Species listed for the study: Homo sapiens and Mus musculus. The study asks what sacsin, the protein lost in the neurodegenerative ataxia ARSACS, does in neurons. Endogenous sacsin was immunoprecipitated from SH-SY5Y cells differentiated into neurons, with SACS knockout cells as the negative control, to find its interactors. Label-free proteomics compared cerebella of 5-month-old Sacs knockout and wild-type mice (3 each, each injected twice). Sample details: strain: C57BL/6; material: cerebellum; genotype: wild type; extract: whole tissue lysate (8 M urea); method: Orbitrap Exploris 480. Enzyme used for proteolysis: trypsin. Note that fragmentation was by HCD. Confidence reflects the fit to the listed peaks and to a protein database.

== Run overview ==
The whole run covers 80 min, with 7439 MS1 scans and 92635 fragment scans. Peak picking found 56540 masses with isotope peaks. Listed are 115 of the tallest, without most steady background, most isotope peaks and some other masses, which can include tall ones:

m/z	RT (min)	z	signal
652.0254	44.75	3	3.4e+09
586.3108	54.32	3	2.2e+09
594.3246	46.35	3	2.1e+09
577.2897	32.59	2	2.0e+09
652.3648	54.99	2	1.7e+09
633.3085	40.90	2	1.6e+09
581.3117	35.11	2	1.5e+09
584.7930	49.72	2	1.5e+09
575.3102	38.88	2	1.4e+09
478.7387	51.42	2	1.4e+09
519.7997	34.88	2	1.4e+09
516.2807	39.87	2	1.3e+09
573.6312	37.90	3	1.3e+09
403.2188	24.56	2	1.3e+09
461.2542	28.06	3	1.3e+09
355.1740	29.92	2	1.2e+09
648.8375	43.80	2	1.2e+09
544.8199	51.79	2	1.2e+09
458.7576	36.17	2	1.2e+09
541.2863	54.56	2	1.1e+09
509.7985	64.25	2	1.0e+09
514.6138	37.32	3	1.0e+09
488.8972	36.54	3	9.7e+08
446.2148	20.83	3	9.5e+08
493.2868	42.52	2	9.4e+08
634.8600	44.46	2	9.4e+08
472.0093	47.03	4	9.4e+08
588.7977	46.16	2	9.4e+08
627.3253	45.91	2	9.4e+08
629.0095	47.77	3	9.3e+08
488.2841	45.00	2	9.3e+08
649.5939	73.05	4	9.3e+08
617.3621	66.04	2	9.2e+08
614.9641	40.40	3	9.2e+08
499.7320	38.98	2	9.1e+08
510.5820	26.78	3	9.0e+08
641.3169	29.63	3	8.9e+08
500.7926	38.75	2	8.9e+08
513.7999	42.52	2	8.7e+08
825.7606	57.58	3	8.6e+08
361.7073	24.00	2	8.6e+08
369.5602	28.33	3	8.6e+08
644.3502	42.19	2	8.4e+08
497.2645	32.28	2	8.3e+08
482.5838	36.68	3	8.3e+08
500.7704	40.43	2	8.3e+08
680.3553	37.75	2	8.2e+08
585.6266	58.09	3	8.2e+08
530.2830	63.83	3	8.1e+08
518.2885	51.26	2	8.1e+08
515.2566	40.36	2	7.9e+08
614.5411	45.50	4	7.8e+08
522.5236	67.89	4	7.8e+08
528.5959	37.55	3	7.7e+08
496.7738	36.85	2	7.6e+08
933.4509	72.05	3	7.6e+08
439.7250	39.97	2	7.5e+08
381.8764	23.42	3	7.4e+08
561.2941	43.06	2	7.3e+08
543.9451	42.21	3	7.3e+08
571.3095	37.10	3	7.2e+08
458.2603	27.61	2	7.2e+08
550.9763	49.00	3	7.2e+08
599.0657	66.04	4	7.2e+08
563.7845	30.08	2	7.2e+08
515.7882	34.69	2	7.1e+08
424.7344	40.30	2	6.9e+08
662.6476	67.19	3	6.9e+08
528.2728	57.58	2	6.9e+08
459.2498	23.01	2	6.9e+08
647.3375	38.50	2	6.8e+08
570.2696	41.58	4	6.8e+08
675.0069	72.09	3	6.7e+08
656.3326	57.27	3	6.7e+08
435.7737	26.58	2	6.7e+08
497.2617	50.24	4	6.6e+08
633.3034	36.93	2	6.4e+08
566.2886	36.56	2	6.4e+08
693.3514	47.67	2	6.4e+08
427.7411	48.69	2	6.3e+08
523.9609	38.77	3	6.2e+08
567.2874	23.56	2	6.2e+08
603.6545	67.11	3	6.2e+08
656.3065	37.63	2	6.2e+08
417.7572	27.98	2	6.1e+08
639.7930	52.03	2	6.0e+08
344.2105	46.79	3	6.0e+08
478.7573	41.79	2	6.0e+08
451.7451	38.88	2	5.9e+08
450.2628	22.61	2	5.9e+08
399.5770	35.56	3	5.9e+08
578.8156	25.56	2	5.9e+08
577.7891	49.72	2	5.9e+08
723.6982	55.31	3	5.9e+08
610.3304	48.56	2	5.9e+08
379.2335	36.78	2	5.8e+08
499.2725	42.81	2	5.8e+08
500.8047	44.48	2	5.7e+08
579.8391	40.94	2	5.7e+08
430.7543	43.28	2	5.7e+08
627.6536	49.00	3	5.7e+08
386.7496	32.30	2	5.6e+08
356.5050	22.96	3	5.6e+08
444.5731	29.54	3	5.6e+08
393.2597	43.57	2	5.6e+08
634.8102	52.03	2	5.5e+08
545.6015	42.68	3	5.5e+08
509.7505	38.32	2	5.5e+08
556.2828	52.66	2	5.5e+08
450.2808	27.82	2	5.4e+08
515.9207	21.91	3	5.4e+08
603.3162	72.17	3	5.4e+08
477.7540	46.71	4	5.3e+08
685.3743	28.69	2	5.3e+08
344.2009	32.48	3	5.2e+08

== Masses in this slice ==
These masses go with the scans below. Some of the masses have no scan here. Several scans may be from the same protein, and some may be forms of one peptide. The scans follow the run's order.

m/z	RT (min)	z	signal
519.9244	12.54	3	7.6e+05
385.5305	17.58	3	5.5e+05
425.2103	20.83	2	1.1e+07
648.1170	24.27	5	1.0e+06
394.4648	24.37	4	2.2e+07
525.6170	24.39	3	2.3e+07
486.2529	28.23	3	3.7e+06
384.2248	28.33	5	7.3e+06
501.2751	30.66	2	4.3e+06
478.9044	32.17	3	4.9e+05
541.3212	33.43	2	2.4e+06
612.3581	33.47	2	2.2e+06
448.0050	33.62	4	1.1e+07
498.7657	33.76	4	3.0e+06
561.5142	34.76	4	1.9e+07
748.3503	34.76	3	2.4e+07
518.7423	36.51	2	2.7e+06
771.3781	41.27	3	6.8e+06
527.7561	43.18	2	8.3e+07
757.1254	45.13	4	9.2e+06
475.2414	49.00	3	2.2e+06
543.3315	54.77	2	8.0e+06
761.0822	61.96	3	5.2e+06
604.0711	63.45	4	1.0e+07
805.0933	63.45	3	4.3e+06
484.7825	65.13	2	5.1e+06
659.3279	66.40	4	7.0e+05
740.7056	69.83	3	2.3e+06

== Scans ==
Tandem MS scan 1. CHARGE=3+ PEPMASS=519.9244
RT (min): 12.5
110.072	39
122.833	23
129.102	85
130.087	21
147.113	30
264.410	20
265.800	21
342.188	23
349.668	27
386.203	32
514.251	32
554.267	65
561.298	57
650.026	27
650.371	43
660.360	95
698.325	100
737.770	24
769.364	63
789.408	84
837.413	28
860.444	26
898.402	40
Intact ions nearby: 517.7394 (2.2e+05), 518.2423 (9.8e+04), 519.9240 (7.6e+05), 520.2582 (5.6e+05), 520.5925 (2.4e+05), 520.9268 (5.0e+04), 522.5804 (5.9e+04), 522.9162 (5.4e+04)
Peaks accounted for: 147.113 = y1, 561.298 = y4, 660.360 = y5, 789.408 = y6, 860.444 = y7, 342.188 = b3, 554.267 = b5, 698.325 = b7, 349.668 = b7^2, 769.364 = b8, 898.402 = b9, 129.102 = y1-H2O, 130.087 = y1-NH3, 386.203 = y6-H2O^2, 514.251 = p-NH3^3
Ranking:
- NRAPDSGAEVEREK (confident)
Protein: Microtubule-associated protein 1A (Map1a, Q9QYR6)

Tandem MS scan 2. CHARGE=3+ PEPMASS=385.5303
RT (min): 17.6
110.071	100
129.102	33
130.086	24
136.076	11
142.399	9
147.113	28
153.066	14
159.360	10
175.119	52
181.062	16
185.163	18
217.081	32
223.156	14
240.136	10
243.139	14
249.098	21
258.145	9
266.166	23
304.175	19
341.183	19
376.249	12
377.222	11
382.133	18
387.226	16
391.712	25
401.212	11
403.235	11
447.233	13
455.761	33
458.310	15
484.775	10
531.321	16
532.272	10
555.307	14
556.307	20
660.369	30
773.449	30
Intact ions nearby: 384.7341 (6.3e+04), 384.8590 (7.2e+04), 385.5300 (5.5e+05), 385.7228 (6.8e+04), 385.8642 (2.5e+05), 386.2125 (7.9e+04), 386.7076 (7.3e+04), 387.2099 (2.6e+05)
Peaks accounted for: 147.113 = y1, 531.321 = y4, 266.166 = y4^2, 660.369 = y5, 773.449 = y6, 387.226 = y6^2, 455.761 = y7^2, 304.175 = y7^3, 382.133 = b3, 447.233 = b7^2, 129.102 = y1-H2O, 130.086 = y1-NH3, 401.212 = y3-NH3, 217.081 = a2, 110.071 = immonium H
Ranking:
- DEHLELRDK (confident)
Protein: Microtubule-associated protein 1A (Map1a, Q9QYR6)

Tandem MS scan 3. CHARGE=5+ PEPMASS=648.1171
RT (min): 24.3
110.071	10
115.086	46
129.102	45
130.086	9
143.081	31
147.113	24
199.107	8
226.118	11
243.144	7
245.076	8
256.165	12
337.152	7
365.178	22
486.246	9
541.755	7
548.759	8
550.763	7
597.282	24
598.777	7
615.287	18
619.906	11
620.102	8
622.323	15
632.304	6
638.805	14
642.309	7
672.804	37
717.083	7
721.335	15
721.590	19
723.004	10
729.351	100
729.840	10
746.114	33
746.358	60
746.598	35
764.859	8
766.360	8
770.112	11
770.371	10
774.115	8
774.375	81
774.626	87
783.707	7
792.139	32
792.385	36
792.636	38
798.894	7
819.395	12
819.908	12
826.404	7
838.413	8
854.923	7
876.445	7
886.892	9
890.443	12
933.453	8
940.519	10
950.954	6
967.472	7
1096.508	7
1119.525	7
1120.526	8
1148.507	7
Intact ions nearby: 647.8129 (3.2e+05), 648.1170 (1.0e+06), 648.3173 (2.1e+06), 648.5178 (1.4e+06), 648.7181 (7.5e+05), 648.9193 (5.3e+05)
Peaks accounted for: 147.113 = y1, 632.304 = y6, 729.351 = y7, 365.178 = y7^2, 486.246 = y9^2, 550.763 = y10^2, 615.287 = y11^2, 672.804 = y12^2, 764.859 = y14^2, 886.892 = y16^2, 950.954 = y17^2, 766.360 = y20^3, 143.081 = b2, 256.165 = b3, 940.519 = b9, 854.923 = b15^2, 890.443 = b16^2, 129.102 = y1-H2O, 130.086 = y1-NH3, 541.755 = y10-H2O^2, 115.086 = a2, 110.071 = immonium H
Ranking:
- AALVQRDSVMHQKDEALDEENKPGGQQDK (confident)
Protein: Microtubule-associated protein 1A (Map1a, Q9QYR6)

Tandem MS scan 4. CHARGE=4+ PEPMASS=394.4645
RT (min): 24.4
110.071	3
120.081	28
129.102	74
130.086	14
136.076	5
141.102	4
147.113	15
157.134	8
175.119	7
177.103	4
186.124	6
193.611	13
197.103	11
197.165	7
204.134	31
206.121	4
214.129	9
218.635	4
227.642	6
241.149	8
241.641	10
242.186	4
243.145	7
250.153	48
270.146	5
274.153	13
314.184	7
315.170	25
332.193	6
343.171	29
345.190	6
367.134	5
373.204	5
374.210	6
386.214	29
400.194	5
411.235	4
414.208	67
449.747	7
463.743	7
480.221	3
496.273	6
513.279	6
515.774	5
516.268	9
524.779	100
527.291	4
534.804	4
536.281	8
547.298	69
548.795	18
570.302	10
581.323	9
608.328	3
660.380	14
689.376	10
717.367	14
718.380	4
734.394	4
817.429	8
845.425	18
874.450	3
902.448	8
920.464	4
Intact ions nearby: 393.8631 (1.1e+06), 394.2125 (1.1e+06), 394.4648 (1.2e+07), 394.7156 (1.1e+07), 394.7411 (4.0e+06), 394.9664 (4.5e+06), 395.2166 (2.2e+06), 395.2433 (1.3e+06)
Peaks accounted for: 147.113 = y1, 204.134 = y2, 332.193 = y3, 536.281 = y5, 496.273 = y9^2, 524.779 = y10^2, 581.323 = y11^2, 214.129 = b2, 343.171 = b3, 414.208 = b4, 527.291 = b5, 463.743 = b9^2, 548.795 = b11^2, 129.102 = y1-H2O, 130.086 = y1-NH3, 186.124 = y2-H2O, 314.184 = y3-H2O, 515.774 = y10-H2O^2, 516.268 = y10-NH3^2, 608.328 = y12-NH3^2, 197.103 = b2-NH3, 386.214 = a4, 400.194 = GGRE internal, 120.081 = immonium F
Ranking:
- GREALGGRELGFQGK (confident)
Protein: Microtubule-associated protein 1A (Map1a, Q9QYR6)

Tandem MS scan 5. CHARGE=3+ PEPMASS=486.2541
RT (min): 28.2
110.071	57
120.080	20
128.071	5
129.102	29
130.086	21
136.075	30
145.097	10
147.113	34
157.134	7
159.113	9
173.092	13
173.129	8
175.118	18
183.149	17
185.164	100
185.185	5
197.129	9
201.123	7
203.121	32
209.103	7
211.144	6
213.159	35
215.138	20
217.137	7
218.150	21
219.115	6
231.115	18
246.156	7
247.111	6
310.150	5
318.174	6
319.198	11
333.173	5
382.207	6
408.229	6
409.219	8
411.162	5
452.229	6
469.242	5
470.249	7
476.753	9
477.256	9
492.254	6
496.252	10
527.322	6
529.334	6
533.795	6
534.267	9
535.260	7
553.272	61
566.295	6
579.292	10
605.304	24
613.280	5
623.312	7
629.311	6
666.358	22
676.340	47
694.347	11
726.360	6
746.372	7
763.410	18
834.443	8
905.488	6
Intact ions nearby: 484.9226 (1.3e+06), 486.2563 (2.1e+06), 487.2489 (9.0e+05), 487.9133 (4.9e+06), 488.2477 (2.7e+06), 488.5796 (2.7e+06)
Peaks accounted for: 175.118 = y1, 246.156 = y2, 409.219 = y3, 496.252 = y4, 553.272 = y5, 666.358 = y6, 763.410 = y7, 382.207 = y7^2, 834.443 = y8, 905.488 = y9, 623.312 = b6, 694.347 = b7, 535.260 = y5-H2O, 746.372 = y7-NH3, 534.267 = b5-H2O, 605.304 = b6-H2O, 676.340 = b7-H2O, 215.138 = a2, 145.097 = AT-CO internal, 173.092 = AT internal, 183.149 = PL-CO internal, 209.103 = HA internal, 211.144 = PL internal, 310.150 = ATH internal, 110.071 = immonium H, 136.075 = immonium Y
Ranking:
- ELATHAAPLGSYAR (confident)
Protein: Apical junction component 1 homolog (Ajm1, A2AJA9)

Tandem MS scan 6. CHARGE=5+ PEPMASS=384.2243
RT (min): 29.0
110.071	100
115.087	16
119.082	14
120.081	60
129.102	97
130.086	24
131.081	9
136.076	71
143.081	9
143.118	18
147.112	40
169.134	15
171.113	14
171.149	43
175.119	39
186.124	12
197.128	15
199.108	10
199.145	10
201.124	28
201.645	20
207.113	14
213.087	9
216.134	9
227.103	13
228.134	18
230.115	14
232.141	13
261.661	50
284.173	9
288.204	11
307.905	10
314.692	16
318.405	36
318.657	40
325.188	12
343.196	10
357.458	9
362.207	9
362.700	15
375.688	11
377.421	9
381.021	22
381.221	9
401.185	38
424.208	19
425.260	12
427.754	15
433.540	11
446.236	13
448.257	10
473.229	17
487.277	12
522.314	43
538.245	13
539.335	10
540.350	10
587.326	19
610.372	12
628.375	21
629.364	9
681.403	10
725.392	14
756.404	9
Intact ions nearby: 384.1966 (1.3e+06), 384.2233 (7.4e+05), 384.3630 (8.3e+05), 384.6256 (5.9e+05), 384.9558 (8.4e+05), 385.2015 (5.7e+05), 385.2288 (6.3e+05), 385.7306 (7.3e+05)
Peaks accounted for: 147.112 = y1, 201.645 = y3^2, 628.375 = y5, 314.692 = y5^2, 487.277 = y8^2, 325.188 = y8^3, 129.102 = y1-H2O, 130.086 = y1-NH3, 610.372 = y5-H2O, 120.081 = immonium F
Ranking:
- KFSKPDLKPFTPEVRK (fairly confident)
Protein: Microtubule-associated protein 1A (Map1a, Q9QYR6)

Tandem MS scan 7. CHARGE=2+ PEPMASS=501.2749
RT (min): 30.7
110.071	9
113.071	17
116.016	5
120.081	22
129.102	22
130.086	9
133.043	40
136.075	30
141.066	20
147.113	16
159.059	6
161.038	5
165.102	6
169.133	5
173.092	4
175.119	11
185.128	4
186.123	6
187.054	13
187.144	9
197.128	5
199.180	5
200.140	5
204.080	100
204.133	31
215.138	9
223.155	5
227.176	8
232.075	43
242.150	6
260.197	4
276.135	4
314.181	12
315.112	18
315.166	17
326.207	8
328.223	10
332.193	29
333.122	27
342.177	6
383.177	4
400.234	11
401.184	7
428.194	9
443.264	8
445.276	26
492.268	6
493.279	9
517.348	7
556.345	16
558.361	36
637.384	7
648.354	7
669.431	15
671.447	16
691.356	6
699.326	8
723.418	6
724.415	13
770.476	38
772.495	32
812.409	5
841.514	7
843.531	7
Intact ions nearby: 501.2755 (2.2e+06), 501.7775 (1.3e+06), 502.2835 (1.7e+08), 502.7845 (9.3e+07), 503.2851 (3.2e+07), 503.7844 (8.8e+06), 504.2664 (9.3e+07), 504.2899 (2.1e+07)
Peaks accounted for: 147.113 = y1, 204.133 = y2, 332.193 = y3, 445.276 = y4, 558.361 = y5, 671.447 = y6, 772.495 = y7, 841.514 = y8, 129.102 = y1-H2O, 130.086 = y1-NH3, 186.123 = y2-H2O, 314.181 = y3-H2O, 315.166 = y3-NH3, 133.043 = a1, 492.268 = p-H2O^2, 328.223 = TIL internal
Ranking:
- C(cam)S(-h2o)TILLQGK (fairly confident)
- C(cam)ST(-h2o)ILLQGK (doubtful)
The peaks do not settle the modification site.
Protein: Sodium/potassium-transporting ATPase subunit alpha-3 (ATP1A3, P13637, Homo sapiens)

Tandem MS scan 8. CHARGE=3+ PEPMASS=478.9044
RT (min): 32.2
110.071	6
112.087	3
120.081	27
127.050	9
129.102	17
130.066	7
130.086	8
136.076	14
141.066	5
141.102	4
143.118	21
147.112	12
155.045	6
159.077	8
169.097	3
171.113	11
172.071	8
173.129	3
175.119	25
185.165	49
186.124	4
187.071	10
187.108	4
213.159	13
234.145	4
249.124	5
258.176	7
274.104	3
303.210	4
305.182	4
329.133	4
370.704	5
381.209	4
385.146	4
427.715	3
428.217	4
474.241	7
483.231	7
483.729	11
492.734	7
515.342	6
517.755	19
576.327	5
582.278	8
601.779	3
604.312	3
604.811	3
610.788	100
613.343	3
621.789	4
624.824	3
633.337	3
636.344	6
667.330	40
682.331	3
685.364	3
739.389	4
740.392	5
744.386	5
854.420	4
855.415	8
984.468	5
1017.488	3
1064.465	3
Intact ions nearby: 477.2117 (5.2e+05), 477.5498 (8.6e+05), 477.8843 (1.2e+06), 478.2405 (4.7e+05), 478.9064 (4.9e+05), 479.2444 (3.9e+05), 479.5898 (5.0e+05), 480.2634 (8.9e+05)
Peaks accounted for: 147.112 = y1, 234.145 = y2, 305.182 = y3, 624.824 = y11^2, 682.331 = y12^2, 187.071 = b2, 129.102 = y1-H2O, 130.086 = y1-NH3, 159.077 = a2, 112.087 = immonium R-NH3
Ranking:
- ADNNSLDRIMASK (fairly confident)
Protein: Transmembrane protein 168 (Tmem168, Q91VX9)

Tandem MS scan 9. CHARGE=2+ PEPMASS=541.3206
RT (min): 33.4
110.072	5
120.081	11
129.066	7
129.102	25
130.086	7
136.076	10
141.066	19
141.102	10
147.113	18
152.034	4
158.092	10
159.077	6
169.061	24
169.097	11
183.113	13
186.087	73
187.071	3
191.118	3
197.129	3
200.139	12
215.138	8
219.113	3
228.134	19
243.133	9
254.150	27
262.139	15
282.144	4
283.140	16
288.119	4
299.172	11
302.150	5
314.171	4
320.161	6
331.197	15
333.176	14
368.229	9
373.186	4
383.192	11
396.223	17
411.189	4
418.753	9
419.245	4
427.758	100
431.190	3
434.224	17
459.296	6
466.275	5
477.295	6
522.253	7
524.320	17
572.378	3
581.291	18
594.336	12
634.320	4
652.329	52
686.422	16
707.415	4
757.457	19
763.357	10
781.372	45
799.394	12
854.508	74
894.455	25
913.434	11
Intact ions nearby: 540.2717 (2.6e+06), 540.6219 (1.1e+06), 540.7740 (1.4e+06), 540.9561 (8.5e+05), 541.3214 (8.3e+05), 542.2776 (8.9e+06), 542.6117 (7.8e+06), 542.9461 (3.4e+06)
Peaks accounted for: 147.113 = y1, 331.197 = y3, 459.296 = y4, 572.378 = y5, 686.422 = y6, 757.457 = y7, 854.508 = y8, 427.758 = y8^2, 477.295 = y9^2, 129.066 = b2, 228.134 = b3, 396.223 = b5, 129.102 = y1-H2O, 130.086 = y1-NH3, 314.171 = y3-NH3, 418.753 = y8-H2O^2, 419.245 = y8-NH3^2, 200.139 = a3, 368.229 = a5, 283.140 = PAN internal, 299.172 = ANL internal, 524.320 = PANLK internal
Ranking:
- GAVPANLKPSK (confident)
Protein: Microtubule-associated protein 1A (Map1a, Q9QYR6)

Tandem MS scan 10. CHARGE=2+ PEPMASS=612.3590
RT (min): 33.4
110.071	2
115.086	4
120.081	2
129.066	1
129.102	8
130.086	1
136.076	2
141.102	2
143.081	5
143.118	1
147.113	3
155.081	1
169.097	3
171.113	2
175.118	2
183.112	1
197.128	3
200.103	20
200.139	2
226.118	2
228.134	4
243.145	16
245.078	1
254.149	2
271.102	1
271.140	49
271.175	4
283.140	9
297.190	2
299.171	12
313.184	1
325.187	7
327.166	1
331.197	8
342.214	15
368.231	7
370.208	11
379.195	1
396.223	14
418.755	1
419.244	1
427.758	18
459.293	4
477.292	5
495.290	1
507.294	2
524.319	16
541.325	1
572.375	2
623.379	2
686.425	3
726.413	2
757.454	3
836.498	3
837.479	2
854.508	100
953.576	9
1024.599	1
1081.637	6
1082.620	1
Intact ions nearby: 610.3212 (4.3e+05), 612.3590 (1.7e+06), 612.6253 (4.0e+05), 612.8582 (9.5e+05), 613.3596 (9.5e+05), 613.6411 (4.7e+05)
Relative to scan 9, this peptide measures about 142.08 Da heavier. Recurring here: that scan's y3, y4, y5, y6, y7, y8, y8^2 and y9^2. Shifted by that mass: that scan's b2 to 271.140 (b4 here), b3 to 370.208 (b5 here).
Peaks accounted for: 147.113 = y1, 331.197 = y3, 459.293 = y4, 572.375 = y5, 686.425 = y6, 757.454 = y7, 854.508 = y8, 427.758 = y8^2, 953.576 = y9, 477.292 = y9^2, 1081.637 = y11, 541.325 = y11^2, 143.081 = b2, 200.103 = b3, 271.140 = b4, 370.208 = b5, 129.102 = y1-H2O, 130.086 = y1-NH3, 313.184 = y3-H2O, 836.498 = y8-H2O, 837.479 = y8-NH3, 418.755 = y8-H2O^2, 419.244 = y8-NH3^2, 115.086 = a2, 243.145 = a4, 342.214 = a5, 129.066 = AG internal, 141.102 = PA-CO internal, 143.118 = AV-CO internal, 169.097 = PA internal, 171.113 = AV internal, 197.128 = VP internal, 200.139 = NL-CO internal, 228.134 = NL internal, 283.140 = PAN internal, 299.171 = ANL internal, 325.187 = GAVP internal, 396.223 = PANL internal, 524.319 = PANLK internal
Ranking:
- AAGAVPANLKPSK (confident)
Protein: Microtubule-associated protein 1A (Map1a, Q9QYR6)

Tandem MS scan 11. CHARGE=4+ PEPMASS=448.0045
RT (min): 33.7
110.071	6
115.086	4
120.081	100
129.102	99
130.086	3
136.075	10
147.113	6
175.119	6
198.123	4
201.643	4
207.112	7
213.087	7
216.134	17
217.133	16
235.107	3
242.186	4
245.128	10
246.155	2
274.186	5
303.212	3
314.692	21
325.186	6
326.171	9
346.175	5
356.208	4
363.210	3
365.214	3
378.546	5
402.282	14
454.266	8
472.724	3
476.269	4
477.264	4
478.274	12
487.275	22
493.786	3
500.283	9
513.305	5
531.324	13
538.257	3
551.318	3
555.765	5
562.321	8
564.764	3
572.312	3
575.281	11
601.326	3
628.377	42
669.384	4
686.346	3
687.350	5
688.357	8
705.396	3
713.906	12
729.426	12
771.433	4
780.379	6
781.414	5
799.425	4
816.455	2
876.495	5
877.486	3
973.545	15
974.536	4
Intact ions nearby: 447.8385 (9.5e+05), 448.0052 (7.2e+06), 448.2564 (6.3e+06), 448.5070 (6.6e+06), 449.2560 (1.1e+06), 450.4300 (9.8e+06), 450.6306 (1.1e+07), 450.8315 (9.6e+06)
Relative to scan 6, the neutral mass is about 128.10 Da lighter. Recurring here: that scan's y1, y3^2, y5, y5^2, y8^2 and y8^3.
Peaks accounted for: 147.113 = y1, 303.212 = y2, 402.282 = y3, 201.643 = y3^2, 531.324 = y4, 628.377 = y5, 314.692 = y5^2, 729.426 = y6, 365.214 = y6^2, 876.495 = y7, 973.545 = y8, 487.275 = y8^2, 325.186 = y8^3, 551.318 = y9^2, 713.906 = y12^2, 476.269 = y12^3, 235.107 = b2, 575.281 = b5, 688.357 = b6, 816.455 = b7, 129.102 = y1-H2O, 130.086 = y1-NH3, 356.208 = y6-H2O^2, 478.274 = y8-H2O^2, 705.396 = y12-NH3^2, 346.175 = b3-NH3, 799.425 = b7-NH3, 572.312 = b10-H2O^2, 207.112 = a2, 198.123 = SK-H2O internal, 213.087 = PD internal, 216.134 = SK internal, 217.133 = PF-CO internal, 242.186 = LK internal, 245.128 = PF internal, 326.171 = PDL internal, 454.266 = KPDL internal, 120.081 = immonium F
Ranking:
- FSKPDLKPFTPEVRK (confident)
Protein: Microtubule-associated protein 1A (Map1a, Q9QYR6)

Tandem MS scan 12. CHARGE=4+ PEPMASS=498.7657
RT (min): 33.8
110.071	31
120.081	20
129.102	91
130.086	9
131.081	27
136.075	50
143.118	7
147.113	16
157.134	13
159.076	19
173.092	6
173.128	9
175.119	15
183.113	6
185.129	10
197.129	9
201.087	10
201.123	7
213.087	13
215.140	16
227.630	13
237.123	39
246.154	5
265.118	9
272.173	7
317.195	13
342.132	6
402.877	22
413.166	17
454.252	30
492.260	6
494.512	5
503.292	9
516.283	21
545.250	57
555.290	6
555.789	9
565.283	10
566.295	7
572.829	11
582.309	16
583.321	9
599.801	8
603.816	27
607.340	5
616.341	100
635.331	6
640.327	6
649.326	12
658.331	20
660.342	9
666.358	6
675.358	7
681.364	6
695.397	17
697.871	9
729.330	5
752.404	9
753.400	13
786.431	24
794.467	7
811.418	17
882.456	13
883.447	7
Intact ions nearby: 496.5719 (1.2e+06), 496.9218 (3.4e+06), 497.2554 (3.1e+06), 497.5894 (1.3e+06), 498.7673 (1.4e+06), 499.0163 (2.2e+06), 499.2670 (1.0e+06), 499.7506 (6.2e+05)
Peaks accounted for: 175.119 = y1, 246.154 = y2, 317.195 = y3, 454.252 = y4, 227.630 = y4^2, 582.309 = y5, 695.397 = y6, 794.467 = y7, 555.290 = y10^2, 603.816 = y11^2, 402.877 = y11^3, 545.250 = b4, 658.331 = b5, 786.431 = b6, 599.801 = b10^2, 649.326 = b11^2, 565.283 = y5-NH3, 640.327 = b5-H2O, 494.512 = p-NH3^4, 342.132 = PDE internal, 413.166 = PDEA internal, 110.071 = immonium H
Ranking:
- C(cam)RLDIKPDEAVLQHAAR (confident)
Protein: Apical junction component 1 homolog (Ajm1, A2AJA9)

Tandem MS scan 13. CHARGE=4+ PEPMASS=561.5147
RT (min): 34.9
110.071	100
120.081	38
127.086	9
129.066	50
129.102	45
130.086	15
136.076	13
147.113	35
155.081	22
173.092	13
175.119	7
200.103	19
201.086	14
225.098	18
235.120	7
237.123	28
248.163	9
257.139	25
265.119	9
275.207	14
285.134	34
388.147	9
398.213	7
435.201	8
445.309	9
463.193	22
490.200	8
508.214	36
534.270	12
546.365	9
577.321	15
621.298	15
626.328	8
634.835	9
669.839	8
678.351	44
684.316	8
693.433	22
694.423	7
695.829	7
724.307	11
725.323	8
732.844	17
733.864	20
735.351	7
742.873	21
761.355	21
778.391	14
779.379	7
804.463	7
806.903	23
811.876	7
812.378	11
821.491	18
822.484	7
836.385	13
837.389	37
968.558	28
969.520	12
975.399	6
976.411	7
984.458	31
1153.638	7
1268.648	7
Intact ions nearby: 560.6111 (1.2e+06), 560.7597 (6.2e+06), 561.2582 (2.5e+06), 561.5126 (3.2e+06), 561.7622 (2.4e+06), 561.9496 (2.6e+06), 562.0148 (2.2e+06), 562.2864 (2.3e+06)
Peaks accounted for: 147.113 = y1, 248.163 = y2, 684.316 = y13^2, 732.844 = y14^2, 761.355 = y15^2, 811.876 = y16^2, 225.098 = b2, 508.214 = b5, 621.298 = b6, 129.102 = y1-H2O, 130.086 = y1-NH3, 490.200 = b5-H2O, 110.071 = immonium H, 120.081 = immonium F, 812.378 = y16^2 iso1
Ranking:
- HSPGEITGPGGHFMTSDSSLTK (fairly confident)
Protein: Microtubule-associated protein 1A (Map1a, Q9QYR6)
Probable co-eluting peptide: AGAESDGQFQFTGIKK (3+), giving 129.066 = b2, 200.103 = b3, 275.207 = y2, 546.365 = y5, 693.433 = y6, 821.491 = y7, 968.558 = y8, 1153.638 = y10

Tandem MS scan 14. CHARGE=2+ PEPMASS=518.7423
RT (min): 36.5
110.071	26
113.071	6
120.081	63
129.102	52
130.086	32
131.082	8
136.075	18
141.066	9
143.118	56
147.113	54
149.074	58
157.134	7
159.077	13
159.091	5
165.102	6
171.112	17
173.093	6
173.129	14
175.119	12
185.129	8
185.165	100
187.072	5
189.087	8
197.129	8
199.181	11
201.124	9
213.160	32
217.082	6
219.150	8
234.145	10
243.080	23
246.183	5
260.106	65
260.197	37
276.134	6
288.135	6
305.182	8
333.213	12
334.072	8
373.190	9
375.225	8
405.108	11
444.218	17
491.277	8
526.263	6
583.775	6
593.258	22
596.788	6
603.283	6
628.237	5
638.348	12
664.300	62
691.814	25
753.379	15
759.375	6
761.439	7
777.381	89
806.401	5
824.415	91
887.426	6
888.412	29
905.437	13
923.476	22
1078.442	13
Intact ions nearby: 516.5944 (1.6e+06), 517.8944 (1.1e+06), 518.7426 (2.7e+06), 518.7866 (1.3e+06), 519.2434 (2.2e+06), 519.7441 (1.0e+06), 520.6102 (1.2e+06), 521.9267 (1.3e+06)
Peaks accounted for: 147.113 = y1, 260.197 = y2, 375.225 = y3, 593.258 = y5, 664.300 = y6, 777.381 = y7, 905.437 = y8, 260.106 = b2, 373.190 = b3, 129.102 = y1-H2O, 130.086 = y1-NH3, 759.375 = y7-H2O, 887.426 = y8-H2O, 888.412 = y8-NH3, 444.218 = y8-H2O^2, 243.080 = b2-NH3, 334.072 = CDD internal, 405.108 = ACDD internal
Ranking:
- MQLACDDLK (confident)
Protein: Tetratricopeptide repeat protein 39C (TTC39C, Q8N584, Homo sapiens)

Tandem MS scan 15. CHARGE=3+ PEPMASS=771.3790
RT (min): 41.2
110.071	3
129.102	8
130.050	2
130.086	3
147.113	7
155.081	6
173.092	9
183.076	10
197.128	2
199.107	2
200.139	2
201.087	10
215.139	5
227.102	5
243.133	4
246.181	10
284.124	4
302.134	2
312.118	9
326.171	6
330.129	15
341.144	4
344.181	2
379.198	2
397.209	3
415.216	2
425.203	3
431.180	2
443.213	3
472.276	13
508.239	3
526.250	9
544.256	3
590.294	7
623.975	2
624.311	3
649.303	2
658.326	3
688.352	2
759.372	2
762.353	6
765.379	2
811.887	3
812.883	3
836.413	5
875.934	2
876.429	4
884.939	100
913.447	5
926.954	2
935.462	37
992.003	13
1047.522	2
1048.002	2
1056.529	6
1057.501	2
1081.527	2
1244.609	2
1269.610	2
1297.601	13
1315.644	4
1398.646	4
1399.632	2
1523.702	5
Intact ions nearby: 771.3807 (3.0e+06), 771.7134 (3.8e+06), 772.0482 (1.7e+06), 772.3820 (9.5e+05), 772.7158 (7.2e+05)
Peaks accounted for: 147.113 = y1, 246.181 = y2, 472.276 = y4, 688.352 = y6, 1244.609 = y11, 1315.644 = y12, 658.326 = y12^2, 836.413 = y15^2, 884.939 = y16^2, 935.462 = y17^2, 992.003 = y18^2, 1056.529 = y19^2, 201.087 = b2, 330.129 = b3, 443.213 = b4, 544.256 = b5, 129.102 = y1-H2O, 130.086 = y1-NH3, 875.934 = y16-H2O^2, 876.429 = y16-NH3^2, 926.954 = y17-NH3^2, 1047.522 = y19-H2O^2, 1048.002 = y19-NH3^2, 183.076 = b2-H2O, 312.118 = b3-H2O, 425.203 = b4-H2O, 526.250 = b5-H2O, 173.092 = a2, 302.134 = a3, 415.216 = a4, 765.379 = p-H2O^3, 197.128 = LT-H2O internal, 199.107 = TP internal, 215.139 = LT internal, 227.102 = PE internal, 243.133 = EL internal, 326.171 = PEV internal, 341.144 = PEN internal, 344.181 = ELT internal
Ranking:
- EAELTPENIAAAREESEPEVK (confident)
Protein: Microtubule-associated protein 1A (Map1a, Q9QYR6)

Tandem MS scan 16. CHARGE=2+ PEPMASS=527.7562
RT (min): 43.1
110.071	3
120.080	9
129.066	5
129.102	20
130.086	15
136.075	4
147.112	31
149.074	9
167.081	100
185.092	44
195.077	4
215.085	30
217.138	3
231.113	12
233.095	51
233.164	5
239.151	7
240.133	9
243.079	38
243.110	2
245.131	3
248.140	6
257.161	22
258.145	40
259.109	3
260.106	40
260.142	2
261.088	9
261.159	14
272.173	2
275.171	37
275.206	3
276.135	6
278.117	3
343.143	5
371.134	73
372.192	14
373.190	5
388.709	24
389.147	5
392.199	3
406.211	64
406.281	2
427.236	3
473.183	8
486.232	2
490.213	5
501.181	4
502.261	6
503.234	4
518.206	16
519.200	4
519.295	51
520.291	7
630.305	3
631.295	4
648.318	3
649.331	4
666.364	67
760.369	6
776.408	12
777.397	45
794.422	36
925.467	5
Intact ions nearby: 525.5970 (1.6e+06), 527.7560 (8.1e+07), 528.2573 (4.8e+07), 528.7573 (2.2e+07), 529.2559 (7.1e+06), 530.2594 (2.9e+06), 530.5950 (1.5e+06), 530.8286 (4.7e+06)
Peaks accounted for: 147.112 = y1, 275.171 = y2, 406.211 = y3, 519.295 = y4, 666.364 = y5, 794.422 = y6, 925.467 = y7, 261.088 = b2, 389.147 = b3, 129.102 = y1-H2O, 130.086 = y1-NH3, 257.161 = y2-H2O, 258.145 = y2-NH3, 649.331 = y5-NH3, 777.397 = y6-NH3, 243.079 = b2-H2O, 371.134 = b3-H2O, 518.206 = b4-H2O, 631.295 = b5-H2O, 233.095 = a2, 217.138 = LM-CO internal, 233.164 = FL-CO internal, 245.131 = LM internal, 248.140 = QF-CO internal, 260.106 = MQ internal, 261.159 = FL internal, 276.135 = QF internal, 373.190 = LMQ internal, 392.199 = FLM internal, 120.080 = immonium F
Ranking:
- EMQFLMQK (confident)
Protein: Microtubule-associated protein 1A (Map1a, Q9QYR6)

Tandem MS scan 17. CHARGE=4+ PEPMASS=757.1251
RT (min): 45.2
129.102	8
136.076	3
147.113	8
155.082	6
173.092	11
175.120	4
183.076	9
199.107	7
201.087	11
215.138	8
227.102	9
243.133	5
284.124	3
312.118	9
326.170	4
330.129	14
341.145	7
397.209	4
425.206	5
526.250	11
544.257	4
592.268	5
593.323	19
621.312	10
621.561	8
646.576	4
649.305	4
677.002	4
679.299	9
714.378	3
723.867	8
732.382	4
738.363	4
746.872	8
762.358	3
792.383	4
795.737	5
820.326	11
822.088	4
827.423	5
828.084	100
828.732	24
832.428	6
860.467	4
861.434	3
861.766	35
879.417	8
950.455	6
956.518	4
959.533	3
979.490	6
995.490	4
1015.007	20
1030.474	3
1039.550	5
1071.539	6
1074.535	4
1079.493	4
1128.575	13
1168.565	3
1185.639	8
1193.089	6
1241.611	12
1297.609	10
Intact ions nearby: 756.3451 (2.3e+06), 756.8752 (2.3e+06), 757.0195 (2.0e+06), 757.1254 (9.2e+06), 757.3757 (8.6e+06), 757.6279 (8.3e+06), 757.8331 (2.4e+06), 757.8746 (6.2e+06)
Relative to scan 15, the neutral mass is about 713.36 Da heavier. The peaks in common include that scan's b2, b3, b5 and y1. Shifted by that mass, divided by the ion's charge: that scan's y2 to 959.533 (y8 here), y4 to 1185.639 (y10 here), y12^2 to 1015.007 (y18^2 here), y15^2 to 1193.089 (y21^2 here), y16^2 to 1241.611 (y22^2 here).
Peaks accounted for: 147.113 = y1, 732.382 = y6, 860.467 = y7, 959.533 = y8, 1185.639 = y10, 593.323 = y10^2, 979.490 = y17^2, 1015.007 = y18^2, 677.002 = y18^3, 1071.539 = y19^2, 1128.575 = y20^2, 1193.089 = y21^2, 795.737 = y21^3, 1241.611 = y22^2, 828.084 = y22^3, 861.766 = y23^3, 201.087 = b2, 330.129 = b3, 544.257 = b5, 129.102 = y1-H2O, 714.378 = y6-H2O, 183.076 = b2-H2O, 312.118 = b3-H2O, 425.206 = b4-H2O, 526.250 = b5-H2O, 173.092 = a2, 199.107 = TP internal, 215.138 = LT internal, 227.102 = PE internal, 243.133 = EL internal, 326.170 = PEV internal, 341.145 = PEN internal
Ranking:
- EAELTPENIAAAREESEPEVKEDVIEK (confident)
Protein: Microtubule-associated protein 1A (Map1a, Q9QYR6)

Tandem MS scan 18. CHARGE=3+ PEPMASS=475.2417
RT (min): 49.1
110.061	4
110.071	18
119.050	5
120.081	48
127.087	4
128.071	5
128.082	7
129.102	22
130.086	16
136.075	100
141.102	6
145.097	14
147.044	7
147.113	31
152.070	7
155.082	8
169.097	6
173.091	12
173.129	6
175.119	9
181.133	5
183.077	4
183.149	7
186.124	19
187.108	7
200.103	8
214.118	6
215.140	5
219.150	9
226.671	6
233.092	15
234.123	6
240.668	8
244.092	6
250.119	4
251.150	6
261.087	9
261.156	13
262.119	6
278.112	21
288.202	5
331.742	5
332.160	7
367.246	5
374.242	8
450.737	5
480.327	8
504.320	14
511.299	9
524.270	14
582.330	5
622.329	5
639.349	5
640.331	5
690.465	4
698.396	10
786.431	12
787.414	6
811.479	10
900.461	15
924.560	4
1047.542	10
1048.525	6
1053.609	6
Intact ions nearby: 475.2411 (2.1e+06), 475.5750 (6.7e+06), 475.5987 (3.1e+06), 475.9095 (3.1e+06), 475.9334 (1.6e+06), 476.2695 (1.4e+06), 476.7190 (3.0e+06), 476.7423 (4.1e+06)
Peaks accounted for: 147.113 = y1, 261.156 = y3, 374.242 = y4, 511.299 = y5, 639.349 = y6, 786.431 = y7, 900.461 = y8, 450.737 = y8^2, 1047.542 = y9, 524.270 = y9^2, 278.112 = b2, 129.102 = y1-H2O, 130.086 = y1-NH3, 186.124 = y2-H2O, 187.108 = y2-NH3, 622.329 = y6-NH3, 261.087 = b2-NH3, 250.119 = a2, 214.118 = NV internal, 234.123 = FN-CO internal, 251.150 = HI internal, 262.119 = FN internal, 110.071 = immonium H, 120.081 = immonium F, 136.075 = immonium Y
Ranking:
- YNVFNFQHIGGK (confident)
Protein: Metabotropic glutamate receptor 3 (Grm3, Q9QYS2)
Probable co-eluting peptide: ATAQELLGHPFLK (3+), giving 173.091 = b2, 504.320 = y4, 698.396 = y6, 811.479 = y7, 924.560 = y8, 1053.609 = y9

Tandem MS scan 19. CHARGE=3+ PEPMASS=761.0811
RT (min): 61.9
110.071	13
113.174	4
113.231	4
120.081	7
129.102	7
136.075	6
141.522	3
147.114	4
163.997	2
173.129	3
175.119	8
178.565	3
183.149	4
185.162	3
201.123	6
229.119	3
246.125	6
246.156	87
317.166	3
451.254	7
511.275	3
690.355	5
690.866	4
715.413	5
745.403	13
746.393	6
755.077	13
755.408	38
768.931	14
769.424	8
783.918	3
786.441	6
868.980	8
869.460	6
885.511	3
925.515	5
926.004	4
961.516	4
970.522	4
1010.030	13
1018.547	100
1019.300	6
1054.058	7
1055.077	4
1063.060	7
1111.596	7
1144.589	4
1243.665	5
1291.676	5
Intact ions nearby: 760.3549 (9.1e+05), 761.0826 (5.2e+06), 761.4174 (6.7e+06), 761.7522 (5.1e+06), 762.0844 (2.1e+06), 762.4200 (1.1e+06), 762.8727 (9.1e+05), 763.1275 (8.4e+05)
Peaks accounted for: 175.119 = y1, 246.156 = y2, 715.413 = y7, 786.441 = y8, 885.511 = y9, 1243.665 = y13, 690.866 = y14^2, 768.931 = y15^2, 1063.060 = y20^2, 745.403 = b6, 451.254 = b7^2, 783.918 = b14^2, 868.980 = b16^2, 925.515 = b17^2, 1018.547 = b19^2, 1054.058 = b20^2, 769.424 = y8-NH3, 511.275 = b8-NH3^2, 690.355 = b12-NH3^2, 1010.030 = b19-NH3^2, 755.077 = p-H2O^3, 755.408 = p-NH3^3, 110.071 = immonium H, 120.081 = immonium F
Ranking:
- RLFNVDRHVGMAVAGLLADAR (confident)
Protein: Proteasome subunit alpha type-3 (Psma3, O70435)

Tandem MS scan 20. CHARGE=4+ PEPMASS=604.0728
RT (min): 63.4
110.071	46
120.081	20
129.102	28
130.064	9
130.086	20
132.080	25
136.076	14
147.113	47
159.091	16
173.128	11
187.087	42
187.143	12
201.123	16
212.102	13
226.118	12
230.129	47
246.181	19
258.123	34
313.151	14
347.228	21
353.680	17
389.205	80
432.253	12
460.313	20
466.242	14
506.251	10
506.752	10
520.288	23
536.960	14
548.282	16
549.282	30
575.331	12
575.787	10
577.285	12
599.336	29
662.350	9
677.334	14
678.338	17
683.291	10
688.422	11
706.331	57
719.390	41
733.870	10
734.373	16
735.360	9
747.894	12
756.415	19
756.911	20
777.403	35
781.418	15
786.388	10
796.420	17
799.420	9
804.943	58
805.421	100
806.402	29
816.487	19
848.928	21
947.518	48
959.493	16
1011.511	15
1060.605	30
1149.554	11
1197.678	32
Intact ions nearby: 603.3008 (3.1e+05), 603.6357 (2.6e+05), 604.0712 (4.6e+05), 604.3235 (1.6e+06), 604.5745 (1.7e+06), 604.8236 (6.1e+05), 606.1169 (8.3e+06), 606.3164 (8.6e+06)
Peaks accounted for: 147.113 = y1, 246.181 = y2, 347.228 = y3, 460.313 = y4, 688.422 = y6, 816.487 = y7, 947.518 = y8, 1060.605 = y9, 1197.678 = y10, 599.336 = y10^2, 756.415 = y13^2, 804.943 = y14^2, 536.960 = y14^3, 719.390 = y18^3, 781.418 = y19^3, 258.123 = b2, 577.285 = b4, 706.331 = b5, 677.334 = b11^2, 129.102 = y1-H2O, 130.086 = y1-NH3, 747.894 = y13-NH3^2, 796.420 = y14-NH3^2, 230.129 = a2, 678.338 = a5, 173.128 = TV-CO internal, 201.123 = TV internal, 212.102 = PN internal, 313.151 = PNT internal, 506.251 = WYR internal, 548.282 = YREV internal, 110.071 = immonium H, 136.076 = immonium Y, 159.091 = immonium W, 756.911 = y13^2 iso1
Ranking:
- AWYREVPNTVHLMQLDITVK (confident)
Protein: NADH dehydrogenase [ubiquinone] 1 alpha subcomplex subunit 6 (Ndufa6, Q9CQZ5)

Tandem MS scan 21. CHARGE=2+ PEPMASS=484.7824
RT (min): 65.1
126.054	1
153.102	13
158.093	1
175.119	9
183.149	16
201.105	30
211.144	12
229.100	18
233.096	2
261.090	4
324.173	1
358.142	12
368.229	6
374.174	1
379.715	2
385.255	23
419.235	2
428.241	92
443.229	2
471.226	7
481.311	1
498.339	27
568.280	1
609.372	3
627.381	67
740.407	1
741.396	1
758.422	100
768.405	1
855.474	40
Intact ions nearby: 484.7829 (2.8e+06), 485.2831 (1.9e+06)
Peaks accounted for: 175.119 = y1, 385.255 = y3, 498.339 = y4, 261.090 = b2, 358.142 = b3, 471.226 = b4, 158.093 = y1-NH3, 368.229 = y3-NH3, 481.311 = y4-NH3, 233.096 = a2, 443.229 = a4
Ranking:
- (ac)-M(ox)APLLPIR (confident)
Protein: Uroplakin-2 (UPK2, O00526, Homo sapiens)

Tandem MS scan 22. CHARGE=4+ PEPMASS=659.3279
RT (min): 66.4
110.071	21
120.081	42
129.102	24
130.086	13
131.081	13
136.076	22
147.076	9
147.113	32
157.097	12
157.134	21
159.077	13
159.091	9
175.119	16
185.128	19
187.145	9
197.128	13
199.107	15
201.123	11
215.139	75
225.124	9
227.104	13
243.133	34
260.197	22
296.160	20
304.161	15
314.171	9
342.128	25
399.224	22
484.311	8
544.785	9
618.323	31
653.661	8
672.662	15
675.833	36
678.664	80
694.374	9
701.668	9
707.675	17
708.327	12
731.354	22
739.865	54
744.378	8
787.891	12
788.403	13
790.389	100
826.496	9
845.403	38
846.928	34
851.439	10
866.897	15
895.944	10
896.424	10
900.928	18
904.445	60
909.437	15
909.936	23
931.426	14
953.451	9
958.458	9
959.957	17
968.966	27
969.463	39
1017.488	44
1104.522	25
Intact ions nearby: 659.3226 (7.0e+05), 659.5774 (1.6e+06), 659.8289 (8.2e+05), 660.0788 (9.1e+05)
Peaks accounted for: 175.119 = y1, 304.161 = y2, 544.785 = y8^2, 618.323 = y9^2, 675.833 = y10^2, 739.865 = y11^2, 790.389 = y12^2, 846.928 = y13^2, 904.445 = y14^2, 968.966 = y15^2, 1017.488 = y16^2, 678.664 = y16^3, 707.675 = y17^3, 1104.522 = y18^2, 243.133 = b2, 314.171 = b3, 731.354 = y11-NH3^2, 959.957 = y15-H2O^2, 225.124 = b2-H2O, 296.160 = b3-H2O, 215.139 = a2, 157.134 = LA-CO internal, 185.128 = LA internal, 199.107 = PE-CO internal, 201.123 = LS internal, 227.104 = PE internal, 342.128 = PED internal, 120.081 = immonium F, 969.463 = y15^2 iso1
Ranking:
- ELALSSPEDLTQDFEELKREER (confident)
Protein: Microtubule-associated protein 1A (Map1a, Q9QYR6)

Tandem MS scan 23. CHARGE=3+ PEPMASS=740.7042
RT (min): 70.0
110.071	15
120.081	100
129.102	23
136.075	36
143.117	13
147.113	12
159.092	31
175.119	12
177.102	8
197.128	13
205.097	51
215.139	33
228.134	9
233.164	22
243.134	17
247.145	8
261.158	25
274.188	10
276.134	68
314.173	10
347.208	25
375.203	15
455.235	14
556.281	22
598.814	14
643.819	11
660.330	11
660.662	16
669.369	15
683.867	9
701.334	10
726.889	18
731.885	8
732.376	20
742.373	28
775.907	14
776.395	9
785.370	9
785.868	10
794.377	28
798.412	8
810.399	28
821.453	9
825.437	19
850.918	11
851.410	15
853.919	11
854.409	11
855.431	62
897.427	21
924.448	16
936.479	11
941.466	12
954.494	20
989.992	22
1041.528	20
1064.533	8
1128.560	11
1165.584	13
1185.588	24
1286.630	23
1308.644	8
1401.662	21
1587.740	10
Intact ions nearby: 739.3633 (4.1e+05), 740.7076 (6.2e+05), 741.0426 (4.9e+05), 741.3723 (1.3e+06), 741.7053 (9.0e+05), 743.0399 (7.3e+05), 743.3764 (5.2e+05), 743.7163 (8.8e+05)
Compared with scan 22, the neutral mass is about 414.19 Da lighter. Recurring here: scan 22's b2, b3 and y1. Moved by the same mass, divided by the ion's charge: scan 22's y16^2 to 810.399 (y13^2 here), y18^2 to 897.427 (y15^2 here).
Peaks accounted for: 175.119 = y1, 821.453 = y6, 936.479 = y7, 1064.533 = y8, 1165.584 = y9, 810.399 = y13^2, 853.919 = y14^2, 897.427 = y15^2, 243.134 = b2, 314.173 = b3, 215.139 = a2, 120.081 = immonium F
Ranking:
- ELALSSPEDLTQDFEELKR (confident)
Protein: Microtubule-associated protein 1A (Map1a, Q9QYR6)

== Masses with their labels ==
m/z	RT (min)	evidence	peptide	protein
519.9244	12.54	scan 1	NRAPDSGAEVEREK	Map1a
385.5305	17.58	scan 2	DEHLELRDK	Map1a
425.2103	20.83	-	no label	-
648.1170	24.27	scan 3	AALVQRDSVMHQKDEALDEENKPGGQQDK	Map1a
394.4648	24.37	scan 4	GREALGGRELGFQGK	Map1a
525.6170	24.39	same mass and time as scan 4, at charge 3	GREALGGRELGFQGK	Map1a
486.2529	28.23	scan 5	ELATHAAPLGSYAR	Ajm1
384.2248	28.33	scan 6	KFSKPDLKPFTPEVRK	Map1a
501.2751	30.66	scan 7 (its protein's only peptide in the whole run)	C(cam)S(-h2o)TILLQGK (site uncertain)	ATP1A3 (rests on one peptide)
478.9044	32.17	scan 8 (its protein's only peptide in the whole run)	ADNNSLDRIMASK	Tmem168 (rests on one peptide)
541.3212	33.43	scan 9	GAVPANLKPSK	Map1a
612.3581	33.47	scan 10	AAGAVPANLKPSK	Map1a
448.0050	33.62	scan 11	FSKPDLKPFTPEVRK	Map1a
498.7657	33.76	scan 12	C(cam)RLDIKPDEAVLQHAAR	Ajm1
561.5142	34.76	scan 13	HSPGEITGPGGHFMTSDSSLTK	Map1a
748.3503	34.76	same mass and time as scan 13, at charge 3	HSPGEITGPGGHFMTSDSSLTK	Map1a
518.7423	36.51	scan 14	MQLACDDLK	TTC39C
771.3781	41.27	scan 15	EAELTPENIAAAREESEPEVK	Map1a
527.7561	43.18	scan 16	EMQFLMQK	Map1a
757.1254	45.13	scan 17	EAELTPENIAAAREESEPEVKEDVIEK	Map1a
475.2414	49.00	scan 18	YNVFNFQHIGGK	Grm3
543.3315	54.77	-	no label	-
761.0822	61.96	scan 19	RLFNVDRHVGMAVAGLLADAR	Psma3
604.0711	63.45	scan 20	AWYREVPNTVHLMQLDITVK	Ndufa6
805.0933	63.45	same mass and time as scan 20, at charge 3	AWYREVPNTVHLMQLDITVK	Ndufa6
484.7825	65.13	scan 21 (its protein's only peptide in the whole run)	(ac)-M(ox)APLLPIR	UPK2 (rests on one peptide)
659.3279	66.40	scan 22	ELALSSPEDLTQDFEELKREER	Map1a
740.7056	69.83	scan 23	ELALSSPEDLTQDFEELKR	Map1a

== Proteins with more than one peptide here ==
- Scans 1, 2, 3, 4, 6, 9, 10, 11, 13, 15, 16, 17, 22 and 23: 14 peptides of Microtubule-associated protein 1A (Map1a, Q9QYR6). These scans cover residues 211-218, 300-312, 458-473, 522-543, 606-619, 629-655, 694-708, 1288-1309, 1363-1391 and 1463-1471 of its 2776 residues.
- Scans 5 and 12: 2 peptides of Apical junction component 1 homolog (Ajm1, A2AJA9). These scans cover residues 186-202 and 784-797 of its 974 residues.